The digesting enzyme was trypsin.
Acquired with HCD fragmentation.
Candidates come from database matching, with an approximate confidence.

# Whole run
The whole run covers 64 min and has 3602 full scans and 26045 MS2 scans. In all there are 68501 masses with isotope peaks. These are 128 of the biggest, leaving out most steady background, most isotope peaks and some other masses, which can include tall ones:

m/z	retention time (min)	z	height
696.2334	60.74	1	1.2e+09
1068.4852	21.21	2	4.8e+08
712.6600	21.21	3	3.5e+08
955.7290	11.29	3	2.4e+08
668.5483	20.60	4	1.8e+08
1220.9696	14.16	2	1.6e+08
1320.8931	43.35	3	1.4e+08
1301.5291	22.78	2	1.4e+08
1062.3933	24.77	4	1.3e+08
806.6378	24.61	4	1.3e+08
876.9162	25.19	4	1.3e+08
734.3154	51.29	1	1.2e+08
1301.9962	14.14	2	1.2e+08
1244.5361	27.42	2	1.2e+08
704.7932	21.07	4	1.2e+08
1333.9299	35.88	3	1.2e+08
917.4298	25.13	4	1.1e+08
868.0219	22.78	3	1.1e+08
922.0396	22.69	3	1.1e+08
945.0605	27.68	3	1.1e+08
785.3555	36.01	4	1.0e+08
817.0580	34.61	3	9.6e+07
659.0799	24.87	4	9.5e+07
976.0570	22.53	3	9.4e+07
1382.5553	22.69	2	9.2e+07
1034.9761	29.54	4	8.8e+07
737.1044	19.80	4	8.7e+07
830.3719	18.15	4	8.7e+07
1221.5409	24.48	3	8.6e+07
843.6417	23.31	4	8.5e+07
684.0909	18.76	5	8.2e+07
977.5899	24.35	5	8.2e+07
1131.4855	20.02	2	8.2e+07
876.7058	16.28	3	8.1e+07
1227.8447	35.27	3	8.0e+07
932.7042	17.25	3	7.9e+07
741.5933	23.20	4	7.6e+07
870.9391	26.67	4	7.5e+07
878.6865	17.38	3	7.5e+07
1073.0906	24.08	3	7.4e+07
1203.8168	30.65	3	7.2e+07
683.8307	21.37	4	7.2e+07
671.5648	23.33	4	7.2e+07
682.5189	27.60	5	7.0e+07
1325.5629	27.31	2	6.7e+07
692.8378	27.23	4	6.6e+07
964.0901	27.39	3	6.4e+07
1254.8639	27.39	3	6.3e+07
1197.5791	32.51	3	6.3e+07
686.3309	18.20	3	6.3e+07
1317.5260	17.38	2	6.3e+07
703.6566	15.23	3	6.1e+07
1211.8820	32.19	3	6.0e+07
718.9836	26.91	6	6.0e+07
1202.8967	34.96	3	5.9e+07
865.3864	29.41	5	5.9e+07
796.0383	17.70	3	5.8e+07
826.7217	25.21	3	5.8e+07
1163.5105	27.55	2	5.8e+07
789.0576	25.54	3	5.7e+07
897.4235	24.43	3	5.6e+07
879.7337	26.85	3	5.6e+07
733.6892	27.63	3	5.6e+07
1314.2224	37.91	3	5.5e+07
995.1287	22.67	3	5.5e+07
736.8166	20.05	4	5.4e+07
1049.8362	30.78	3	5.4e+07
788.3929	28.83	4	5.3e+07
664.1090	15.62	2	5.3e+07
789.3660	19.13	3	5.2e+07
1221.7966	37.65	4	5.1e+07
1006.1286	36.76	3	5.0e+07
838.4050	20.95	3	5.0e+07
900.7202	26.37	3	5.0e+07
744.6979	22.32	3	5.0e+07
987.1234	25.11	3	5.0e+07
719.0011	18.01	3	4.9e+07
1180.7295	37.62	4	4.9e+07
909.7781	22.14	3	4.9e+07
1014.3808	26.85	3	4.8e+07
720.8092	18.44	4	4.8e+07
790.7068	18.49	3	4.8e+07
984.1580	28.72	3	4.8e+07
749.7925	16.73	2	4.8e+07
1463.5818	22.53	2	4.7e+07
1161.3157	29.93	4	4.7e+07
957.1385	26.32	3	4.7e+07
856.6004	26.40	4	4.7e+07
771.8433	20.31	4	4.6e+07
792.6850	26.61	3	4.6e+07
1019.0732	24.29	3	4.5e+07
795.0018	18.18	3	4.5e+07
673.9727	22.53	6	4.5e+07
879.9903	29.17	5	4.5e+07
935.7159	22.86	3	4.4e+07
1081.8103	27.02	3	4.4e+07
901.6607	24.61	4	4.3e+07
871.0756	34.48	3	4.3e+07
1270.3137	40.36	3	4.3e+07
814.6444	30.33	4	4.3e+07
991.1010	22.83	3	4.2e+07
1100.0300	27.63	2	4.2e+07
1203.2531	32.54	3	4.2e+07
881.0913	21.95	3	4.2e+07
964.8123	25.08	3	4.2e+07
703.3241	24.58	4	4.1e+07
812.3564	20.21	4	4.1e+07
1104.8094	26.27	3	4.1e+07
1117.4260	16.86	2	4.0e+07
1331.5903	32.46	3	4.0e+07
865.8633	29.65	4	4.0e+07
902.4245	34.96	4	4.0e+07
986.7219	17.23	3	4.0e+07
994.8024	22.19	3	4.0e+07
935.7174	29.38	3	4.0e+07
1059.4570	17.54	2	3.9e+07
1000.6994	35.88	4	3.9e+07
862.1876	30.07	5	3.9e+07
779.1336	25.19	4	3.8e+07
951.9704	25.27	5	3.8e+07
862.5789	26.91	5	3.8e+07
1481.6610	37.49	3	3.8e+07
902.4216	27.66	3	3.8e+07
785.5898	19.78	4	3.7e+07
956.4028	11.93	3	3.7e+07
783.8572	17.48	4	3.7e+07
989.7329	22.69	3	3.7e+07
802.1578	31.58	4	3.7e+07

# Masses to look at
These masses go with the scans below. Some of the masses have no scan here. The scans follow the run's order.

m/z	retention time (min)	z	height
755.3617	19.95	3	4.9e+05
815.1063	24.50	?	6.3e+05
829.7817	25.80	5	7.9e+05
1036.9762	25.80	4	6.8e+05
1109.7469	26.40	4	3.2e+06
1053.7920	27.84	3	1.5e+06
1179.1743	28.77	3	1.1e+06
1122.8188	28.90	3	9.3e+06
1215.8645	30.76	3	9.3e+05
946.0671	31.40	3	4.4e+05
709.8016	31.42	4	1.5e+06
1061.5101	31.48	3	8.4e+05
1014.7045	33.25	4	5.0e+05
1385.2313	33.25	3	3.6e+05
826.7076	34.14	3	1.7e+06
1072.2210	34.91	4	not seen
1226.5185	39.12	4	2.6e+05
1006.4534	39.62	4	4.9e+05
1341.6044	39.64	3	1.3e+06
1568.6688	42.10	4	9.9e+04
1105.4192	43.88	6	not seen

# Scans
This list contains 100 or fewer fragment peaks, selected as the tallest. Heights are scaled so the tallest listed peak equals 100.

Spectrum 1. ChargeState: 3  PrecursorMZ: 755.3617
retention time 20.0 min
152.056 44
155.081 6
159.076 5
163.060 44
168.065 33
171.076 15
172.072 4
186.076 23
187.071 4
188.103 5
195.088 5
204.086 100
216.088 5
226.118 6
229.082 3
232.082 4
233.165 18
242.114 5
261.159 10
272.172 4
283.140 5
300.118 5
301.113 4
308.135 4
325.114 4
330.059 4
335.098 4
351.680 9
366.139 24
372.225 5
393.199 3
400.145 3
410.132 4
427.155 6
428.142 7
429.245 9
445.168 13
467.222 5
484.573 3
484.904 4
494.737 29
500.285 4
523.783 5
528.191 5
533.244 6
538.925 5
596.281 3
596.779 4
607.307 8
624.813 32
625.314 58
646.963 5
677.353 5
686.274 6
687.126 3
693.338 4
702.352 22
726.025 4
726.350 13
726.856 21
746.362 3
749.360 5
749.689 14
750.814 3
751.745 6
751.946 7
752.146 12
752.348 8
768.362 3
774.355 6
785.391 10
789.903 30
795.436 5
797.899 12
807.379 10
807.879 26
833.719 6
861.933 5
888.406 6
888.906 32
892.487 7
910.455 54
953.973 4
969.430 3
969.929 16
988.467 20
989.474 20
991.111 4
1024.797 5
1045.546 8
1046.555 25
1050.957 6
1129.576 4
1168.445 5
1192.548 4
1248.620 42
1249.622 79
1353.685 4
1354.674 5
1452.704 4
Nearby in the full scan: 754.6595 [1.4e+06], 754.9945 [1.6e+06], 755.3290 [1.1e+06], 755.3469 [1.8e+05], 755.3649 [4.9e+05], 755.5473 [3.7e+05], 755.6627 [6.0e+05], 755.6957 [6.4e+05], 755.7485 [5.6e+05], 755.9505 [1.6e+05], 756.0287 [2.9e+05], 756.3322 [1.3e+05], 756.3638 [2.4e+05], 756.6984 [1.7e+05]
Candidates, best first:
1. GENGSP[Oxidation]GAPGAP[Oxidation]GHPGPP[Oxidation]GPVGPAGK (unlikely, 20%)
2. GENGSPGAP[Oxidation]GAP[Oxidation]GHPGPP[Oxidation]GPVGPAGK (unlikely, 10%)
3. other (likely, 70%)
The doubt is over which residue is modified.
Annotation, taking the likeliest candidate:
  372.23 y4
  429.25 y5
  795.44 y9
  892.49 y10
  1046.56 y12
  523.78 y12^2+
  1353.69 y15
  677.35 y15^2+
  789.90 y18^2+
  910.46 y21^2+
  953.97 y22^2+
  693.34 y24^3+
  187.07 b2
  301.11 b3
  445.17 b5
  686.27 b8
  427.16 b5-18
  428.14 b5-17
  1050.96 b25-17^2+
  159.08 a2
  749.36 precursor-18^3+
  749.69 precursor-17^3+

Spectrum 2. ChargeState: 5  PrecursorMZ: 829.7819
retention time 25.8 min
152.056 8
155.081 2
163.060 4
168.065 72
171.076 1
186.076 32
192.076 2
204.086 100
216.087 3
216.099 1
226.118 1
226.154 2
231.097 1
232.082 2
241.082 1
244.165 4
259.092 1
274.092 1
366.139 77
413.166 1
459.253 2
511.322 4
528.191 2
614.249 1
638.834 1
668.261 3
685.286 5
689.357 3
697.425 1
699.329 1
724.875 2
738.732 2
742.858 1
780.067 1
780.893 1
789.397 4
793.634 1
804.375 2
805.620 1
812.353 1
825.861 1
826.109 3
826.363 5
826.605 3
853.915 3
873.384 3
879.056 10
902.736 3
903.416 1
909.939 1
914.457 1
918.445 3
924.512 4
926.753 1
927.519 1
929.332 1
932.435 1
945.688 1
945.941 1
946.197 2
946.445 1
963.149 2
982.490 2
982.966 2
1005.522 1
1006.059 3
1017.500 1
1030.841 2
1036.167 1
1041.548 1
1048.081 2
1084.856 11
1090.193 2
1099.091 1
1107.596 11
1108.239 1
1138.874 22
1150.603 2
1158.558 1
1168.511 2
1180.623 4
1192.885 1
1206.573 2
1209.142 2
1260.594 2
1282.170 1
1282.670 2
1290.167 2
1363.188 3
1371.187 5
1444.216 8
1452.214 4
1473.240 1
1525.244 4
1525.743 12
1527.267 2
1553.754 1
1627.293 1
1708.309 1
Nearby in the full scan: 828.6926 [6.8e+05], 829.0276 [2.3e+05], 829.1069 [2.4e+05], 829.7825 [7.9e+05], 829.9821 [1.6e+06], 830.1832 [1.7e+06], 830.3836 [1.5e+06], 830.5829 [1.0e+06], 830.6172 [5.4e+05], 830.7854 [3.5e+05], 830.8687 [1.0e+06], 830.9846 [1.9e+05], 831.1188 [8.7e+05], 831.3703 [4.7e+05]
Candidates, best first:
1. KLHINHNN[Glycan:HexNAc5Hex6Fuc1]LTESVGPLPK (probable, 90%)
Annotation:
  244.17 y2
  511.32 y5
  697.43 y7
  927.52 y9
  226.15 y2-18
  168.07 ox HexNAc-2H2O
  186.08 ox HexNAc-H2O
  204.09 ox HexNAc
  366.14 ox HexHexNAc
  528.19 ox Hex2HexNAc
  738.73 Y1^3+
  914.46 Y4^3+
  1006.06 Y0^2+
  1107.60 Y1^2+
  1180.62 Y1+Fuc^2+
  1209.14 Y2^2+
  1282.17 Y2+Fuc^2+
  1290.17 Y3^2+
  1371.19 Y4^2+
  1452.21 Y5^2+
  155.08 int(GP)
  231.10 int(TE)
  1282.67 Y2+Fuc^2+ isotope

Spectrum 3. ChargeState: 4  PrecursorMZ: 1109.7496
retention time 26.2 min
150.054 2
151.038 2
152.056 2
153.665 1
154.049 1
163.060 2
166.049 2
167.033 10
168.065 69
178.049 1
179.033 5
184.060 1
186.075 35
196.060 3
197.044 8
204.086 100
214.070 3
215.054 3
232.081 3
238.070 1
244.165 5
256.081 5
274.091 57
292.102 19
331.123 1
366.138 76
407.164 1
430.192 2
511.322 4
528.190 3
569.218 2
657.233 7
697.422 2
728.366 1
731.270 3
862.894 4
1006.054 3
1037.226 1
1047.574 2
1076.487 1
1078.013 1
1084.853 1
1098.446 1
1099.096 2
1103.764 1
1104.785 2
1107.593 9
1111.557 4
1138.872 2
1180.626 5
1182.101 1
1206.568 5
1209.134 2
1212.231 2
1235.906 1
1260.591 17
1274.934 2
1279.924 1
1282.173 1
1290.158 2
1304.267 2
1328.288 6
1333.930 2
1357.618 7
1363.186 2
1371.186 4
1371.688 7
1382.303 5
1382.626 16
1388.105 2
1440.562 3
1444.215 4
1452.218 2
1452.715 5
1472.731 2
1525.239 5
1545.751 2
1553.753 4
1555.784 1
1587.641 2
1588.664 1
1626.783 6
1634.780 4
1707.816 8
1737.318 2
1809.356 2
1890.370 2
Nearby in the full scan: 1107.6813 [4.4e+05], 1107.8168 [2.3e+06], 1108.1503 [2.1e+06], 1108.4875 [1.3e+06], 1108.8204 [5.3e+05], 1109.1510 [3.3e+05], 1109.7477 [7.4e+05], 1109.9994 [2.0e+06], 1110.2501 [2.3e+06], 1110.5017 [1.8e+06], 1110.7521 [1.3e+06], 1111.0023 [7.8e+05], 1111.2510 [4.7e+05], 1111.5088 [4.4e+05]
Candidates, best first: no confident match

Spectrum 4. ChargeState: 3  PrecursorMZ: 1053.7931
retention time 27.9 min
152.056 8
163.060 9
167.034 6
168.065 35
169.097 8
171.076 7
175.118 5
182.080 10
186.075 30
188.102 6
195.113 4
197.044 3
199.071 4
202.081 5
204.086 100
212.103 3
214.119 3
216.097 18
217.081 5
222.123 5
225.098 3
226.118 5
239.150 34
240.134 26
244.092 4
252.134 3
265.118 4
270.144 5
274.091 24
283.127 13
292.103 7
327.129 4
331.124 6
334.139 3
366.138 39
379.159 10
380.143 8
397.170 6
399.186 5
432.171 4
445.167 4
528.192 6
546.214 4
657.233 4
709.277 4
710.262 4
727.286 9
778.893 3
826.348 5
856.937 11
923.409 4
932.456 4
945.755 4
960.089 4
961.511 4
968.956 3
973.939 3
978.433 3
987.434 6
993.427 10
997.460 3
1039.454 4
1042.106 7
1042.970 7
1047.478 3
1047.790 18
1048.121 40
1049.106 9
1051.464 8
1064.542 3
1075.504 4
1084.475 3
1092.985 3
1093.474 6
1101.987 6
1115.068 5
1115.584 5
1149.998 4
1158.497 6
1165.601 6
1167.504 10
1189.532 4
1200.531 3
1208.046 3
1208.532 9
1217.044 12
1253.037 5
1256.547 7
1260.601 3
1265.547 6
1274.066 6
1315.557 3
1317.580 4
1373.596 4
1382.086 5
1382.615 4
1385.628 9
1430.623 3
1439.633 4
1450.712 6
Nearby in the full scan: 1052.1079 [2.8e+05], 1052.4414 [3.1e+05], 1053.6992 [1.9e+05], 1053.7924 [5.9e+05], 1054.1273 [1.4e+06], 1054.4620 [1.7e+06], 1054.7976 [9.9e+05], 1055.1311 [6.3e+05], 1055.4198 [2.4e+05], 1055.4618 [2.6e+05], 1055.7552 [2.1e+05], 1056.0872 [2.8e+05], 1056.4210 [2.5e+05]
Candidates, best first:
1. QKPATETSMNTASHSLC[Carbamidomethyl]EQTMVNSENTY (confident, 99%)
Annotation:
  182.08 y1
  283.13 y2
  397.17 y3
  727.29 y6
  826.35 y7
  1315.56 y11
  1093.47 y19^2+
  1189.53 b11
  1260.60 b12
  987.43 b18^2+
  1051.46 b19^2+
  1101.99 b20^2+
  1167.50 b21^2+
  1217.04 b22^2+
  1274.07 b23^2+
  1317.58 b24^2+
  1382.09 b25^2+
  265.12 y2-18
  379.16 y3-18
  380.14 y3-17
  709.28 y6-18
  710.26 y6-17
  239.15 b2-18
  240.13 b2-17
  169.10 b3-17^2+
  978.43 b18-18^2+
  1092.99 b20-18^2+
  1158.50 b21-18^2+
  1208.05 b22-18^2+
  1208.53 b22-17^2+
  1265.55 b23-17^2+
  1373.60 b25-17^2+
  1430.62 b26-17^2+
  1047.79 precursor-18^3+
  1048.12 precursor-17^3+
  252.13 int(PAT-18)
  270.14 int(PAT)
  331.12 int(NSE)
  399.19 int(PATE)
  432.17 int(SENT)
  445.17 int(NSEN)

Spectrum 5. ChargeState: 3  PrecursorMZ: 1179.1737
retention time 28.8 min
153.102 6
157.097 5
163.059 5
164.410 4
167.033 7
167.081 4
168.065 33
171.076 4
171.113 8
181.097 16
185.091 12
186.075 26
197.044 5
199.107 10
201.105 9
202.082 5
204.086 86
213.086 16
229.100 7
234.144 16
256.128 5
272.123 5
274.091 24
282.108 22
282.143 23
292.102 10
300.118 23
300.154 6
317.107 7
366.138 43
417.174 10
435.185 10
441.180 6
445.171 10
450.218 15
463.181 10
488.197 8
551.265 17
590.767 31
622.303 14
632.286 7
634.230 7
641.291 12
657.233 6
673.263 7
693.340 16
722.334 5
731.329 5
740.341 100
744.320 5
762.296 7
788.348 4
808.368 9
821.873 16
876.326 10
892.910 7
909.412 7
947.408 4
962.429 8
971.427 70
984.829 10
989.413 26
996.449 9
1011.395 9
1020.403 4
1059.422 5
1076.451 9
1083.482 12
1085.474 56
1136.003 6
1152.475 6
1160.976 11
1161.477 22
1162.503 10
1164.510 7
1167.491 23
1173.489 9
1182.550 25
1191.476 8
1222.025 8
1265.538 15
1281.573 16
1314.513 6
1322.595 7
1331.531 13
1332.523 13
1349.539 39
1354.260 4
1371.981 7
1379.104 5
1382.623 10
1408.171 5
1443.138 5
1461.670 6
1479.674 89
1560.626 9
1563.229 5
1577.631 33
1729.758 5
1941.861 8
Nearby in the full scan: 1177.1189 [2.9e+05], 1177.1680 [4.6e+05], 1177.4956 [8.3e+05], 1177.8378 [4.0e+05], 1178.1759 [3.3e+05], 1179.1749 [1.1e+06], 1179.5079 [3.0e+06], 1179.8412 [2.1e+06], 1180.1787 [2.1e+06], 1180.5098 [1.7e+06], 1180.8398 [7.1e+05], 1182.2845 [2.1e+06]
Candidates, best first:
1. SNDSTEQNLSDGTPM[Oxidation]PDSYPTTPSSTDAATSESK with an M+1 precursor (possible, 55%)
2. SNDSTEQNLSDGTP[Oxidation]MPDSYPTTPSSTDAATSESK with an M+1 precursor (unlikely, 35%)
The doubt is over which residue is modified.
Annotation, taking the likeliest candidate:
  234.14 y2
  450.22 y4
  551.27 y5
  622.30 y6
  693.34 y7
  808.37 y8
  909.41 y9
  996.45 y10
  1083.48 y11
  590.77 y12^2+
  1281.57 y13
  641.29 y13^2+
  1382.62 y14
  1479.67 y15
  740.34 y15^2+
  821.87 y16^2+
  1729.76 y17
  1941.86 y19
  971.43 y19^2+
  202.08 b2
  317.11 b3
  634.23 b6
  876.33 b8
  989.41 b9
  1076.45 b10
  1191.48 b11
  1349.54 b13
  632.29 y13-18^2+
  1461.67 y15-18
  731.33 y15-18^2+
  962.43 y19-18^2+
  1059.42 b10-17
  1331.53 b13-18
  1332.52 b13-17
  157.10 int(PS-28)
  167.08 int(PS-18)
  171.11 int(TP-28)
  181.10 int(TP-18)
  185.09 int(PS)
  199.11 int(TP)
  213.09 int(PD)
  256.13 int(GTP)
  272.12 int(PSS)
  282.11 int(PDS-18)
  282.14 int(PTT-18)
  300.12 int(PDS)
  300.15 int(PTT)
  463.18 int(PDSY)
  488.20 int(PSSTD)

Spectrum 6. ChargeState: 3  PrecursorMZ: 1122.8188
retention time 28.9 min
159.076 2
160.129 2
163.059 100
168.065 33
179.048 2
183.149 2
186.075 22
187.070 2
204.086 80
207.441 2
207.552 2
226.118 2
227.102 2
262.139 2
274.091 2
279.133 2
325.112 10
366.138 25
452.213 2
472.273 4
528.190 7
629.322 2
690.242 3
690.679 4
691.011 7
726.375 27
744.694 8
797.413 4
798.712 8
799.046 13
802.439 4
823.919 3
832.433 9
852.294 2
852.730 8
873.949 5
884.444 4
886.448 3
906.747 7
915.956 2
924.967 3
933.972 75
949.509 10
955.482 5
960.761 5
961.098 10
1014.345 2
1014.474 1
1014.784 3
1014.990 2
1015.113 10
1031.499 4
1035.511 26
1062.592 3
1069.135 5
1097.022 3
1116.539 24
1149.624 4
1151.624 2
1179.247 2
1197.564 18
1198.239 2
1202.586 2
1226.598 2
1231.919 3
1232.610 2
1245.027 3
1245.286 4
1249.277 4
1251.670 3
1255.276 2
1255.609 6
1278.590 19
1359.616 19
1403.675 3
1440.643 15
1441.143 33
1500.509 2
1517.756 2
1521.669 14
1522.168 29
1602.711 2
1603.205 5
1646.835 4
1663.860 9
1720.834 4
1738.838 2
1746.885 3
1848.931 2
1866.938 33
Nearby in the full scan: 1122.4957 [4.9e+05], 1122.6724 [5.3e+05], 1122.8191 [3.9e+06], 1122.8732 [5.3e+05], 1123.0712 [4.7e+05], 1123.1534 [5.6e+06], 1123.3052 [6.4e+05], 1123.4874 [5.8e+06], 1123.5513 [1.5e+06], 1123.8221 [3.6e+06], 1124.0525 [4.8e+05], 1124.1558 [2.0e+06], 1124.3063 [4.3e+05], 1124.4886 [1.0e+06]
Candidates, best first:
1. GELN[Glycan:HexNAc2Hex8]TSIFSSRPIDK (probable, 90%)
Annotation:
  262.14 y2
  472.27 y4
  802.44 y7
  949.51 y8
  1062.59 y9
  1149.62 y10
  187.07 b2
  1517.76 b14
  159.08 a2
  168.07 ox HexNAc-2H2O
  186.08 ox HexNAc-H2O
  204.09 ox HexNAc
  366.14 ox HexHexNAc
  528.19 ox Hex2HexNAc
  690.68 Y2^3+
  744.69 Y3^3+
  798.71 Y4^3+
  832.43 Y0^2+
  852.73 Y5^3+
  933.97 Y1^2+
  1035.51 Y2^2+
  1116.54 Y3^2+
  1197.56 Y4^2+
  1278.59 Y5^2+
  1663.86 Y0
  1866.94 Y1
  691.01 Y2^3+ isotope
  799.05 Y4^3+ isotope

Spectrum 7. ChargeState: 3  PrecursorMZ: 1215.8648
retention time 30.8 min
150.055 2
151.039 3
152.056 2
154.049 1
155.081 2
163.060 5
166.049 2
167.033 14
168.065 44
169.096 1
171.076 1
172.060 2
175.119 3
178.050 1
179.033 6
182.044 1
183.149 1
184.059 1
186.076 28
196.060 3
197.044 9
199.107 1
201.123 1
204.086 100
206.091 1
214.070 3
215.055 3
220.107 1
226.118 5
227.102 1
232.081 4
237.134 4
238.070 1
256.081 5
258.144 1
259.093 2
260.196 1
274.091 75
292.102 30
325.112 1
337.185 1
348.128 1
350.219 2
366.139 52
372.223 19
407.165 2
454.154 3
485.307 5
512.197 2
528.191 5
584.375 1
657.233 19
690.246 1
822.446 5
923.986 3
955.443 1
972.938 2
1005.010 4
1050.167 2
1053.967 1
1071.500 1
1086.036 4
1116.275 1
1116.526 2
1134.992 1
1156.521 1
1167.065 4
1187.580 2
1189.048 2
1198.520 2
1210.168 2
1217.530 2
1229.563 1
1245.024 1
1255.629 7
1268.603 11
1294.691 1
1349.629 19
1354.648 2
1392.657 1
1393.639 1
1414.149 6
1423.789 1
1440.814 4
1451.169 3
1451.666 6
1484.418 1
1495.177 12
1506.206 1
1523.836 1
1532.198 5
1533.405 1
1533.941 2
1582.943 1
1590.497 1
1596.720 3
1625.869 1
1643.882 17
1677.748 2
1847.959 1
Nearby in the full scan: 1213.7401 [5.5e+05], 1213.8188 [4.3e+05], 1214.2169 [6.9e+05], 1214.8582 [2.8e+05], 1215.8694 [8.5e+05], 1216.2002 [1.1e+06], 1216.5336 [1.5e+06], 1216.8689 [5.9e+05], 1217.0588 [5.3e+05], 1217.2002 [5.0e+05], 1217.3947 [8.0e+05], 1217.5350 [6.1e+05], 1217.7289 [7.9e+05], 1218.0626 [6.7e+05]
Candidates, best first:
1. VHINTTSDSILLK, glycosylated (about 2205 Da of glycan, composition uncertain) (probable, 90%)
Annotation:
  260.20 y2
  237.13 b2
  350.22 b3
  955.44 b9
  1294.69 b12
  168.07 ox HexNAc-2H2O
  186.08 ox HexNAc-H2O
  204.09 ox HexNAc
  274.09 ox NeuAc-H2O
  292.10 ox NeuAc
  366.14 ox HexHexNAc
  528.19 ox Hex2HexNAc
  657.23 ox HexHexNAcNeuAc
  822.45 Y1^2+
  923.99 Y2^2+
  1005.01 Y3^2+
  1086.04 Y4^2+
  1167.07 Y5^2+
  1440.81 Y0
  1643.88 Y1
  201.12 int(SI)

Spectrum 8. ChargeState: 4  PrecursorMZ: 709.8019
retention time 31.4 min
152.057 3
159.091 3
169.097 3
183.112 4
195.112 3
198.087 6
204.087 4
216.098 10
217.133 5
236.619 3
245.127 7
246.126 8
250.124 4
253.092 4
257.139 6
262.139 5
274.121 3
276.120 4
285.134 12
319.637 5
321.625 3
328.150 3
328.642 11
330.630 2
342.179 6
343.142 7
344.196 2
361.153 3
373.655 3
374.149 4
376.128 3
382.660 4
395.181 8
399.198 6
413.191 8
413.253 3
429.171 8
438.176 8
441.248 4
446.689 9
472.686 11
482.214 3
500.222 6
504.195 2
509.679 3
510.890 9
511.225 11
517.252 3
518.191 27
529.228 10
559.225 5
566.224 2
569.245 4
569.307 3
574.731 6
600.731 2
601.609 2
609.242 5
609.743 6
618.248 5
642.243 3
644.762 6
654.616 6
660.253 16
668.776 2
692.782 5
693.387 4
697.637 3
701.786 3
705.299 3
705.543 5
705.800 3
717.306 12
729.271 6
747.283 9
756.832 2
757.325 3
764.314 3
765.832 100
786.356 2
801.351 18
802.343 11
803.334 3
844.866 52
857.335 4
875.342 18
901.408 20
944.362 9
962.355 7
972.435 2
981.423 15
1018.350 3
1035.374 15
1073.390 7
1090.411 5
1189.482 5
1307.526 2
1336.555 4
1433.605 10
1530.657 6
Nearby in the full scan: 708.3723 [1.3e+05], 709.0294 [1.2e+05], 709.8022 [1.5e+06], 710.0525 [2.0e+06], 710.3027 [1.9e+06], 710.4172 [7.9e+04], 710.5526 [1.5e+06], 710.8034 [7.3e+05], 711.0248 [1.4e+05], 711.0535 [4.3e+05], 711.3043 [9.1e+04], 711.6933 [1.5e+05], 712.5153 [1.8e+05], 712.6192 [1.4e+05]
Candidates, best first:
1. HFQSC[Carbamidomethyl]SQC[Carbamidomethyl]LSAPPFVQC[Carbamidomethyl]GWC[Carbamidomethyl]HDK (confident, 99%)
Annotation:
  262.14 y2
  399.20 y3
  559.23 y4
  962.36 y7
  1090.41 y8
  1189.48 y9
  1336.56 y10
  668.78 y10^2+
  1433.61 y11
  717.31 y11^2+
  1530.66 y12
  765.83 y12^2+
  510.89 y12^3+
  801.35 y13^2+
  844.87 y14^2+
  901.41 y15^2+
  981.42 y16^2+
  654.62 y16^3+
  285.13 b2
  413.19 b3
  500.22 b4
  660.25 b5
  330.63 b5^2+
  747.28 b6
  374.15 b6^2+
  875.34 b7
  438.18 b7^2+
  1035.37 b8
  518.19 b8^2+
  574.73 b9^2+
  618.25 b10^2+
  1073.39 y8-17
  756.83 y12-18^2+
  757.33 y12-17^2+
  395.18 b3-18
  482.21 b4-18
  642.24 b5-18
  321.63 b5-18^2+
  729.27 b6-18
  857.34 b7-18
  429.17 b7-18^2+
  1018.35 b8-17
  509.68 b8-17^2+
  566.22 b9-17^2+
  609.24 b10-18^2+
  644.76 b11-18^2+
  257.14 a2
  705.30 precursor-18^4+
  705.54 precursor-17^4+
  169.10 int(AP)
  195.11 int(PP)
  198.09 int(QS-18)
  216.10 int(QS)
  217.13 int(PF-28)
  245.13 int(PF)
  246.13 int(C[Carbamidomethyl]L-28)
  253.09 int(HD)
  274.12 int(C[Carbamidomethyl]L)
  342.18 int(PPF)
  343.14 int(C[Carbamidomethyl]LS-18)
  344.20 int(PFV)
  361.15 int(C[Carbamidomethyl]LS)
  376.13 int(QSC[Carbamidomethyl])
  441.25 int(PPFV)
  569.31 int(PPFVQ)
  159.09 imm(W)
  511.23 y12^3+ isotope
  609.74 b10-18^2+ isotope
  705.80 precursor-17^4+ isotope

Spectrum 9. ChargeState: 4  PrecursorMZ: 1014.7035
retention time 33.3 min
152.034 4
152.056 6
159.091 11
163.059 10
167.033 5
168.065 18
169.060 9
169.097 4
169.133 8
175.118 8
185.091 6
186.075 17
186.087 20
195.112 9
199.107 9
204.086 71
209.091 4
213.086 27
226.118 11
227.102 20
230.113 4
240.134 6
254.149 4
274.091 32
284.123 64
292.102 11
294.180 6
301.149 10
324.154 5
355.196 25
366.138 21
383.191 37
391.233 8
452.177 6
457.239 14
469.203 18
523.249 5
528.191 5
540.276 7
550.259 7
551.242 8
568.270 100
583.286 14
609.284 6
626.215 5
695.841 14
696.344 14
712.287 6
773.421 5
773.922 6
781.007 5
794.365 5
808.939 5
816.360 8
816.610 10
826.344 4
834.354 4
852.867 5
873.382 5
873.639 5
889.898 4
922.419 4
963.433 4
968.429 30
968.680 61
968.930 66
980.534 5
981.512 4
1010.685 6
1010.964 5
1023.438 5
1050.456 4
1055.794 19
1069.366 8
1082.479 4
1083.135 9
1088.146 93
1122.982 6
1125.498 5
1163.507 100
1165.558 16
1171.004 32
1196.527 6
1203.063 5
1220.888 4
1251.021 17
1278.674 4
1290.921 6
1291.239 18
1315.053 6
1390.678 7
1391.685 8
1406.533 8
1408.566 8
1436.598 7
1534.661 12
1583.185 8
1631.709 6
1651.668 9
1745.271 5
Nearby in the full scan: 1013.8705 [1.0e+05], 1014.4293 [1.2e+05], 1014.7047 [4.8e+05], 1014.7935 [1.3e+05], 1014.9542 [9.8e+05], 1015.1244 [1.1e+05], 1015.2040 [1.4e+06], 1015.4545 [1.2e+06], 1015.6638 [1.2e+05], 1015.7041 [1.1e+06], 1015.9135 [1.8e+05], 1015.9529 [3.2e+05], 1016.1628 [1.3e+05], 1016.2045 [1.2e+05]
Candidates, best first:
1. GQPDAVPEPPPVGWQC[Carbamidomethyl]PGC[Carbamidomethyl]TFINKPTRPGC[Carbamidomethyl]EMC[Carbamidomethyl]C[Carbamidomethyl]R (probable, 90%)
Annotation:
  175.12 y1
  626.22 y4
  1069.37 y8
  712.29 y11^2+
  889.90 y14^2+
  963.43 y15^2+
  1171.00 y19^2+
  781.01 y19^3+
  1251.02 y20^2+
  834.35 y20^3+
  1315.05 y21^2+
  1436.60 y23^2+
  1534.66 y25^2+
  1023.44 y25^3+
  1583.19 y26^2+
  1055.79 y26^3+
  1631.71 y27^2+
  1088.15 y27^3+
  1163.51 y29^3+
  1196.53 y30^3+
  968.43 y33^4+
  186.09 b2
  469.20 b5
  568.27 b6
  794.37 b8
  1406.53 y11-17
  169.06 b2-17
  452.18 b5-17
  550.26 b6-18
  551.24 b6-17
  540.28 a6
  254.15 int(PVG)
  284.12 int(PDA)
  294.18 int(PPV)
  324.15 int(PEP)
  383.19 int(PDAV)
  391.23 int(PPPV)
  609.28 int(PDAVPE)
  159.09 imm(W)
  968.68 y33^4+ isotope
  968.93 y33^4+ 2nd isotope

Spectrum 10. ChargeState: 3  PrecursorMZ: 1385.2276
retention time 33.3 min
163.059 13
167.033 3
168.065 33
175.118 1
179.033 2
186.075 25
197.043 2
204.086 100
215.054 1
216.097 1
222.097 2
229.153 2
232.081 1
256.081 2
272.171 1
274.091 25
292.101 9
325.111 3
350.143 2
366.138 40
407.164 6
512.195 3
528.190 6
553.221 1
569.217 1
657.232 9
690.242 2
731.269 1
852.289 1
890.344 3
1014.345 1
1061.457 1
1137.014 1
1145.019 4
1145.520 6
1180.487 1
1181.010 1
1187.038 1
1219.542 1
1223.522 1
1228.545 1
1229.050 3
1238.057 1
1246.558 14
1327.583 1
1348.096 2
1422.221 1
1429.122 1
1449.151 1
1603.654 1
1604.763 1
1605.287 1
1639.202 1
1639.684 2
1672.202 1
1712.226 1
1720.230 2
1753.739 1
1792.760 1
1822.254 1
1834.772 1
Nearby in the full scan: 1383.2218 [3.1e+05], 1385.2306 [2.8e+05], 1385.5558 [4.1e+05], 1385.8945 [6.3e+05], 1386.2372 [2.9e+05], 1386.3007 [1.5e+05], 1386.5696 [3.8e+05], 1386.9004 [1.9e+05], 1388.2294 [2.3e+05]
Candidates, best first: no reliable match

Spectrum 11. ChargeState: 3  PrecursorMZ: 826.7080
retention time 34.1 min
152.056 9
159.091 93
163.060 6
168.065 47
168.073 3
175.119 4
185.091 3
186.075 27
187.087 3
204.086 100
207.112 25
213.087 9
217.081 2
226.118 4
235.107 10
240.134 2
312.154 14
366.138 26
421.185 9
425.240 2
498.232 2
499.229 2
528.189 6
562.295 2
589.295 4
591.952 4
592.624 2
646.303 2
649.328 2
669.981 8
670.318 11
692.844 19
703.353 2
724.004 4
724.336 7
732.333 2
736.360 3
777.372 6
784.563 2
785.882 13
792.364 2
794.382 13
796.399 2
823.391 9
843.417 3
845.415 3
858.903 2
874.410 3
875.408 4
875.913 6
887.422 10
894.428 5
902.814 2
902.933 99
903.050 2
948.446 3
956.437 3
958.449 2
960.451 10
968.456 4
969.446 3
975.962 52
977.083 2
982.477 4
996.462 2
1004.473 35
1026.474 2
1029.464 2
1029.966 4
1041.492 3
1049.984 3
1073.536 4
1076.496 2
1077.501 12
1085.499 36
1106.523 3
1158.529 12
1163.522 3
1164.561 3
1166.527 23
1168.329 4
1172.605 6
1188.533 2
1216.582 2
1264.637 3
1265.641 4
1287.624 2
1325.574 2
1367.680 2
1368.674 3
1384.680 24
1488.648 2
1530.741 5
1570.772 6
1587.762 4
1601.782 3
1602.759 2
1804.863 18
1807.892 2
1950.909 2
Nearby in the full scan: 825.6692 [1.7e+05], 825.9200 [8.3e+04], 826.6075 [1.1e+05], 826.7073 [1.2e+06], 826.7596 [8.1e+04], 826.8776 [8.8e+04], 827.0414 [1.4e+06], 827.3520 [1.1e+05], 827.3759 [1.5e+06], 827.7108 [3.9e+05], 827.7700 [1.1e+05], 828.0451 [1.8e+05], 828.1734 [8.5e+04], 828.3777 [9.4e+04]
Candidates, best first:
1. AYWPDVIHSFPN[Glycan:HexNAc2Hex2Fuc1]R (probable, 90%)
Annotation:
  175.12 y1
  1367.68 y11
  1530.74 y12
  235.11 b2
  421.19 b3
  732.33 b6
  845.42 b7
  982.48 b8
  1216.58 b10
  207.11 a2
  168.07 ox HexNAc-2H2O
  186.08 ox HexNAc-H2O
  204.09 ox HexNAc
  366.14 ox HexHexNAc
  528.19 ox Hex2HexNAc
  669.98 Y2^3+
  724.00 Y3^3+
  902.93 Y1^2+
  975.96 Y1+Fuc^2+
  1004.47 Y2^2+
  1077.50 Y2+Fuc^2+
  1085.50 Y3^2+
  1166.53 Y4^2+
  1601.78 Y0
  1804.86 Y1
  1950.91 Y1+Fuc
  185.09 int(PD-28)
  213.09 int(PD)
  312.15 int(PDV)
  425.24 int(PDVI)
  498.23 int(WPDV)
  562.30 int(PDVIH)
  649.33 int(PDVIHS)
  159.09 imm(W)
  670.32 Y2^3+ isotope
  724.34 Y3^3+ isotope
  1368.67 y11 isotope

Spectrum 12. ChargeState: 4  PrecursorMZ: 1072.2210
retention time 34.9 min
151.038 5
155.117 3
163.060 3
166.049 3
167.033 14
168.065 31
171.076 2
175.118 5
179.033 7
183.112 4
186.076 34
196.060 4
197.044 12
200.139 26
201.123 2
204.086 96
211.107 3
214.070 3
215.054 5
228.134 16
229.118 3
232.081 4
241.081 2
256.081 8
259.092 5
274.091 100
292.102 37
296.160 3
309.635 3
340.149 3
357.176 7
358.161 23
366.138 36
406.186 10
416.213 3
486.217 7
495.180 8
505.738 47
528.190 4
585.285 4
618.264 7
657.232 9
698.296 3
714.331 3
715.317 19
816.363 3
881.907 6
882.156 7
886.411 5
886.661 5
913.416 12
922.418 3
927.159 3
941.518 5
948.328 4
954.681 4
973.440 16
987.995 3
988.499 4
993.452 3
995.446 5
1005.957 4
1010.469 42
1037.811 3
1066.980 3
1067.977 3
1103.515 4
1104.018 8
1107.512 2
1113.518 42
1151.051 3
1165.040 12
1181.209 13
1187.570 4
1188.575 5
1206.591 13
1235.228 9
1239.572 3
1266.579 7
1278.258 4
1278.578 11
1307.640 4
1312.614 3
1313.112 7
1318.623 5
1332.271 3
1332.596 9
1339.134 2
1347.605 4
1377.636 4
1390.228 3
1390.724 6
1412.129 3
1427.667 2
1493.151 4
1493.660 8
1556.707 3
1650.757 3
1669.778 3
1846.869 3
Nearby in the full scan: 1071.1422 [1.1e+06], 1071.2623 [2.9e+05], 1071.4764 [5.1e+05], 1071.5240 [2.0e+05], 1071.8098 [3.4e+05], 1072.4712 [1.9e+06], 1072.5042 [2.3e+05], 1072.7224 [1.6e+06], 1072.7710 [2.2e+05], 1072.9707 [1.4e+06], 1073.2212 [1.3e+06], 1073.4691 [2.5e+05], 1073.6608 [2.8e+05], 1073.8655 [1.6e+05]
Candidates, best first:
1. NLEEVEFC[Carbamidomethyl]VEDKPGTHFTPVPPTPPDAC[Carbamidomethyl]R with O-linked sugar of composition HexNAc1Hex1NeuAc2 (+947.323 Da) (unlocalised) (probable, 90%)
Annotation:
  175.12 y1
  406.19 y3
  618.26 y5
  309.64 y5^2+
  715.32 y6
  358.16 y6^2+
  816.36 y7
  913.42 y8
  1010.47 y9
  505.74 y9^2+
  1206.59 y11
  1307.64 y12
  988.00 y18^2+
  1239.57 y22^2+
  1313.11 y23^2+
  1377.64 y24^2+
  1037.81 y27^3+
  228.13 b2
  357.18 b3
  486.22 b4
  585.29 b5
  714.33 b6
  1066.98 b18^2+
  1165.04 b20^2+
  1312.61 b23^2+
  698.30 y6-17
  993.45 y9-17
  1188.58 y11-18
  1151.05 y21-17^2+
  211.11 b2-17
  340.15 b3-17
  200.14 a2
  168.07 ox HexNAc-2H2O
  186.08 ox HexNAc-H2O
  204.09 ox HexNAc
  274.09 ox NeuAc-H2O
  292.10 ox NeuAc
  366.14 ox HexHexNAc
  657.23 ox HexHexNAcNeuAc
  1113.52 Y0^3+
  1181.21 Y1^3+
  1669.78 Y0^2+
  201.12 int(EV-28)
  229.12 int(EV)
  241.08 int(EE-18)
  259.09 int(EE)
  296.16 int(PPT)
  988.50 y18^2+ isotope

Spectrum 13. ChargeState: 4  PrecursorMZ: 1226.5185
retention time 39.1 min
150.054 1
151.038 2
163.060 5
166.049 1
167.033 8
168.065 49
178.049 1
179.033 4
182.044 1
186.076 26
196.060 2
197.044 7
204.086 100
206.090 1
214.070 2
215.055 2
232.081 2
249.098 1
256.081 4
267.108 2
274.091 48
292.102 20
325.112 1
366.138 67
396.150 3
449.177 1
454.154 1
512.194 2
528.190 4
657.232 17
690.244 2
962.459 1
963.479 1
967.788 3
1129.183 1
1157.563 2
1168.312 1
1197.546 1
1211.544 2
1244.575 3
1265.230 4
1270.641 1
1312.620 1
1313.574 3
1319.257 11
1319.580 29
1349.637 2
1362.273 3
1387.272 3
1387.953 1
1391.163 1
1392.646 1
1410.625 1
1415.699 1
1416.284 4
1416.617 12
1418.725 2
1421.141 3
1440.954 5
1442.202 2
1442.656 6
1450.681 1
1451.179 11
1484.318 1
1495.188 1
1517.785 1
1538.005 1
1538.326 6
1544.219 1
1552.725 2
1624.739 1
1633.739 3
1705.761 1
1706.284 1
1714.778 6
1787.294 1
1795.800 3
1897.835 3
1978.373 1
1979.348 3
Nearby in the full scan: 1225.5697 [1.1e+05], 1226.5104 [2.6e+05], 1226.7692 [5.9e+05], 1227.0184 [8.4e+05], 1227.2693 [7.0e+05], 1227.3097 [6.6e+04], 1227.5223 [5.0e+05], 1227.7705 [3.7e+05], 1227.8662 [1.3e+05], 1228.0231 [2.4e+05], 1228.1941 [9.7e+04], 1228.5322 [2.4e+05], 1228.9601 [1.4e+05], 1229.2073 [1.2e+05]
Candidates, best first:
1. EHEAQSNASLDVFLGHTNVEELMK carrying about 2205 Da of N-glycan of unsettled composition (probable, 90%)
Annotation:
  963.48 y8
  1157.56 y10
  1270.64 y11
  267.11 b2
  396.15 b3
  249.10 b2-18
  449.18 b4-18
  1410.63 b13-18
  168.07 ox HexNAc-2H2O
  186.08 ox HexNAc-H2O
  204.09 ox HexNAc
  274.09 ox NeuAc-H2O
  292.10 ox NeuAc
  366.14 ox HexHexNAc
  528.19 ox Hex2HexNAc
  657.23 ox HexHexNAcNeuAc
  967.79 Y1^3+
  1349.64 Y0^2+
  1451.18 Y1^2+
  1552.73 Y2^2+
  1633.74 Y3^2+
  1714.78 Y4^2+
  1795.80 Y5^2+

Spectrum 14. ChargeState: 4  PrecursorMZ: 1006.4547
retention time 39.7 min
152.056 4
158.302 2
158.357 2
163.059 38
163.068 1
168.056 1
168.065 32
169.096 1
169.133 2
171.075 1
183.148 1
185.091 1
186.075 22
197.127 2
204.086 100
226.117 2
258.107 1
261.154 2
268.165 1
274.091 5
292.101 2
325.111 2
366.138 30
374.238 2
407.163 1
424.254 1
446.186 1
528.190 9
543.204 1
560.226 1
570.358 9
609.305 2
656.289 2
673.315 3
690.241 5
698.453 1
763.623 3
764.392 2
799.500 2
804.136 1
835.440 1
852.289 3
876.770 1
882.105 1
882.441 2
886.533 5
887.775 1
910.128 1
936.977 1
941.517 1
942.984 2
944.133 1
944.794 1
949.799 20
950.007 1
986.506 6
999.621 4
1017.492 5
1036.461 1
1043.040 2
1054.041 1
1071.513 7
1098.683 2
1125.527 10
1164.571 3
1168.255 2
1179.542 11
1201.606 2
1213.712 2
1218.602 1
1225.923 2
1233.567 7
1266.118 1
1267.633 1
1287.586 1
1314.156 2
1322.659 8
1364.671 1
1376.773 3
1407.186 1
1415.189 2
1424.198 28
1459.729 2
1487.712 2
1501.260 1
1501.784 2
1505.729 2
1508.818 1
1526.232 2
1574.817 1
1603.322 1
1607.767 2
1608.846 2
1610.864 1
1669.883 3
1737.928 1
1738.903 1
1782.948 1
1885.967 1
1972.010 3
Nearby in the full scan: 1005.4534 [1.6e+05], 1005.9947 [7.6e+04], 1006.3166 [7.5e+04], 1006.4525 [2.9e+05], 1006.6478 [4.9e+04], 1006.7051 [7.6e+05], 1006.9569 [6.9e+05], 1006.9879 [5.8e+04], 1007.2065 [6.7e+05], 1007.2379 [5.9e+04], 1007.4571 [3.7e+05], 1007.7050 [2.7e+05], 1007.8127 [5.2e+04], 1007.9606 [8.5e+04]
Candidates, best first:
1. TSQENISFETMYDVLSTKPVLNK, glycosylated (about 1378 Da of glycan, composition uncertain) (probable, 90%)
Annotation:
  261.15 y2
  374.24 y3
  570.36 y5
  698.45 y6
  799.50 y7
  886.53 y8
  999.62 y9
  1098.68 y10
  1213.71 y11
  1376.77 y12
  1608.85 y14
  942.98 y16^2+
  1972.01 y17
  986.51 y17^2+
  1043.04 y18^2+
  446.19 b4
  560.23 b5
  673.32 b6
  1036.46 b9
  171.08 b2-18
  543.20 b5-17
  656.29 b6-17
  168.07 ox HexNAc-2H2O
  186.08 ox HexNAc-H2O
  204.09 ox HexNAc
  366.14 ox HexHexNAc
  528.19 ox Hex2HexNAc
  882.11 Y0^3+
  949.80 Y1^3+
  1017.49 Y2^3+
  1071.51 Y3^3+
  1125.53 Y4^3+
  1179.54 Y5^3+
  1322.66 Y0^2+
  1424.20 Y1^2+
  169.13 int(PV-28)
  197.13 int(PV)
  258.11 int(QE)
  424.25 int(PVLN)
  882.44 Y0^3+ isotope

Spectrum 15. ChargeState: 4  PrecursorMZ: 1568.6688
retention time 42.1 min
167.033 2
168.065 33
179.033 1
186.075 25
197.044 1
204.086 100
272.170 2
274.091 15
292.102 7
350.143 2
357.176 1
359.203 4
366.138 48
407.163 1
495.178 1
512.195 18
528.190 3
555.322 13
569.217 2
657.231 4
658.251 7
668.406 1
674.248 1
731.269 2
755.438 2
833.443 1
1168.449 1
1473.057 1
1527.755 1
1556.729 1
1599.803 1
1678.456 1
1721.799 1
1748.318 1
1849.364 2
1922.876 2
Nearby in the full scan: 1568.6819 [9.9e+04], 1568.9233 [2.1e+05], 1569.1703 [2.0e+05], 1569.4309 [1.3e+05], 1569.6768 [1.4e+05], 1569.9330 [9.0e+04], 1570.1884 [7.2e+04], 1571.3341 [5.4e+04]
Candidates, best first: unassigned

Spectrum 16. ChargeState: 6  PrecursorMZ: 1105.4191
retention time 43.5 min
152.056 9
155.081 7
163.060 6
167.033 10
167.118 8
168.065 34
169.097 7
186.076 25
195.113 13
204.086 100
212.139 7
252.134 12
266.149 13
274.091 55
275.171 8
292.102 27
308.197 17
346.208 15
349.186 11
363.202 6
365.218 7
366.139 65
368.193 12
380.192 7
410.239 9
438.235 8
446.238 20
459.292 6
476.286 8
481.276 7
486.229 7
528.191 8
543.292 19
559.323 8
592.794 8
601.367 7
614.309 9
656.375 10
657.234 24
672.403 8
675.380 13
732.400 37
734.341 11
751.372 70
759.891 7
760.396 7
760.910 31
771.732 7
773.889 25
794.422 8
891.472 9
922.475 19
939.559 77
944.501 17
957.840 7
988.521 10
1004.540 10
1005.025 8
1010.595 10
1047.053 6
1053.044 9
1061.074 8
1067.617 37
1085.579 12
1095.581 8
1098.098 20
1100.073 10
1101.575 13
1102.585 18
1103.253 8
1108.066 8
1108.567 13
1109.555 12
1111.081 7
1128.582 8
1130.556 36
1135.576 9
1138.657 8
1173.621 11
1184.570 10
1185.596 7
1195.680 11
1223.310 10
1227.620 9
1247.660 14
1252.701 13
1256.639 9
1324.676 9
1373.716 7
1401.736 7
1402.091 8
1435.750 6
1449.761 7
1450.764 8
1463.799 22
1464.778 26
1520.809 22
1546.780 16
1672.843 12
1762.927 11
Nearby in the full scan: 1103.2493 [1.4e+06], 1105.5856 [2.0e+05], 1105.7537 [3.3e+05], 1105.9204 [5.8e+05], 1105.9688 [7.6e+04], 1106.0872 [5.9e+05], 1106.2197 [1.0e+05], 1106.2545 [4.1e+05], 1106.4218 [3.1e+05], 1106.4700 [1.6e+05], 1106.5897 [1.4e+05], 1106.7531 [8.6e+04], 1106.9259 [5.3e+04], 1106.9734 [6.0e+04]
Candidates, best first: not identified

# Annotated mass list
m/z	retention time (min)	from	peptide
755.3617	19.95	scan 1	GENGSP[Oxidation]GAPGAP[Oxidation]GHPGPP[Oxidation]GPVGPAGK (only a guess)
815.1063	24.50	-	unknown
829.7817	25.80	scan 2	KLHINHNN[Glycan:HexNAc5Hex6Fuc1]LTESVGPLPK
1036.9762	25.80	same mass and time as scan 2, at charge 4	KLHINHNN[Glycan:HexNAc5Hex6Fuc1]LTESVGPLPK
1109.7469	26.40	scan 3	unknown
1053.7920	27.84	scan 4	QKPATETSMNTASHSLC[Carbamidomethyl]EQTMVNSENTY
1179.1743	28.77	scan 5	SNDSTEQNLSDGTPM[Oxidation]PDSYPTTPSSTDAATSESK with an M+1 precursor (site uncertain)
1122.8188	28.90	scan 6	GELN[Glycan:HexNAc2Hex8]TSIFSSRPIDK
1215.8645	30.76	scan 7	VHINTTSDSILLK, glycosylated (about 2205 Da of glycan, composition uncertain)
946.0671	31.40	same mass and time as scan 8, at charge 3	HFQSC[Carbamidomethyl]SQC[Carbamidomethyl]LSAPPFVQC[Carbamidomethyl]GWC[Carbamidomethyl]HDK
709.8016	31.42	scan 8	HFQSC[Carbamidomethyl]SQC[Carbamidomethyl]LSAPPFVQC[Carbamidomethyl]GWC[Carbamidomethyl]HDK
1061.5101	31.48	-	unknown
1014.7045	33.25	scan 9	GQPDAVPEPPPVGWQC[Carbamidomethyl]PGC[Carbamidomethyl]TFINKPTRPGC[Carbamidomethyl]EMC[Carbamidomethyl]C[Carbamidomethyl]R
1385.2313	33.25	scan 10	unknown
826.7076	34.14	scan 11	AYWPDVIHSFPN[Glycan:HexNAc2Hex2Fuc1]R
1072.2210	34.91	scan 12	NLEEVEFC[Carbamidomethyl]VEDKPGTHFTPVPPTPPDAC[Carbamidomethyl]R with O-linked sugar of composition HexNAc1Hex1NeuAc2 (+947.323 Da) (unlocalised)
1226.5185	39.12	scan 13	EHEAQSNASLDVFLGHTNVEELMK, glycosylated (about 2205 Da of glycan, composition uncertain)
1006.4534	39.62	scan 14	TSQENISFETMYDVLSTKPVLNK, glycosylated (about 1378 Da of glycan, composition uncertain)
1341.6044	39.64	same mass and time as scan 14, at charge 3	TSQENISFETMYDVLSTKPVLNK with an N-glycan of about 1378 Da, composition not settled
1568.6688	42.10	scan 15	unknown
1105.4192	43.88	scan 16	unknown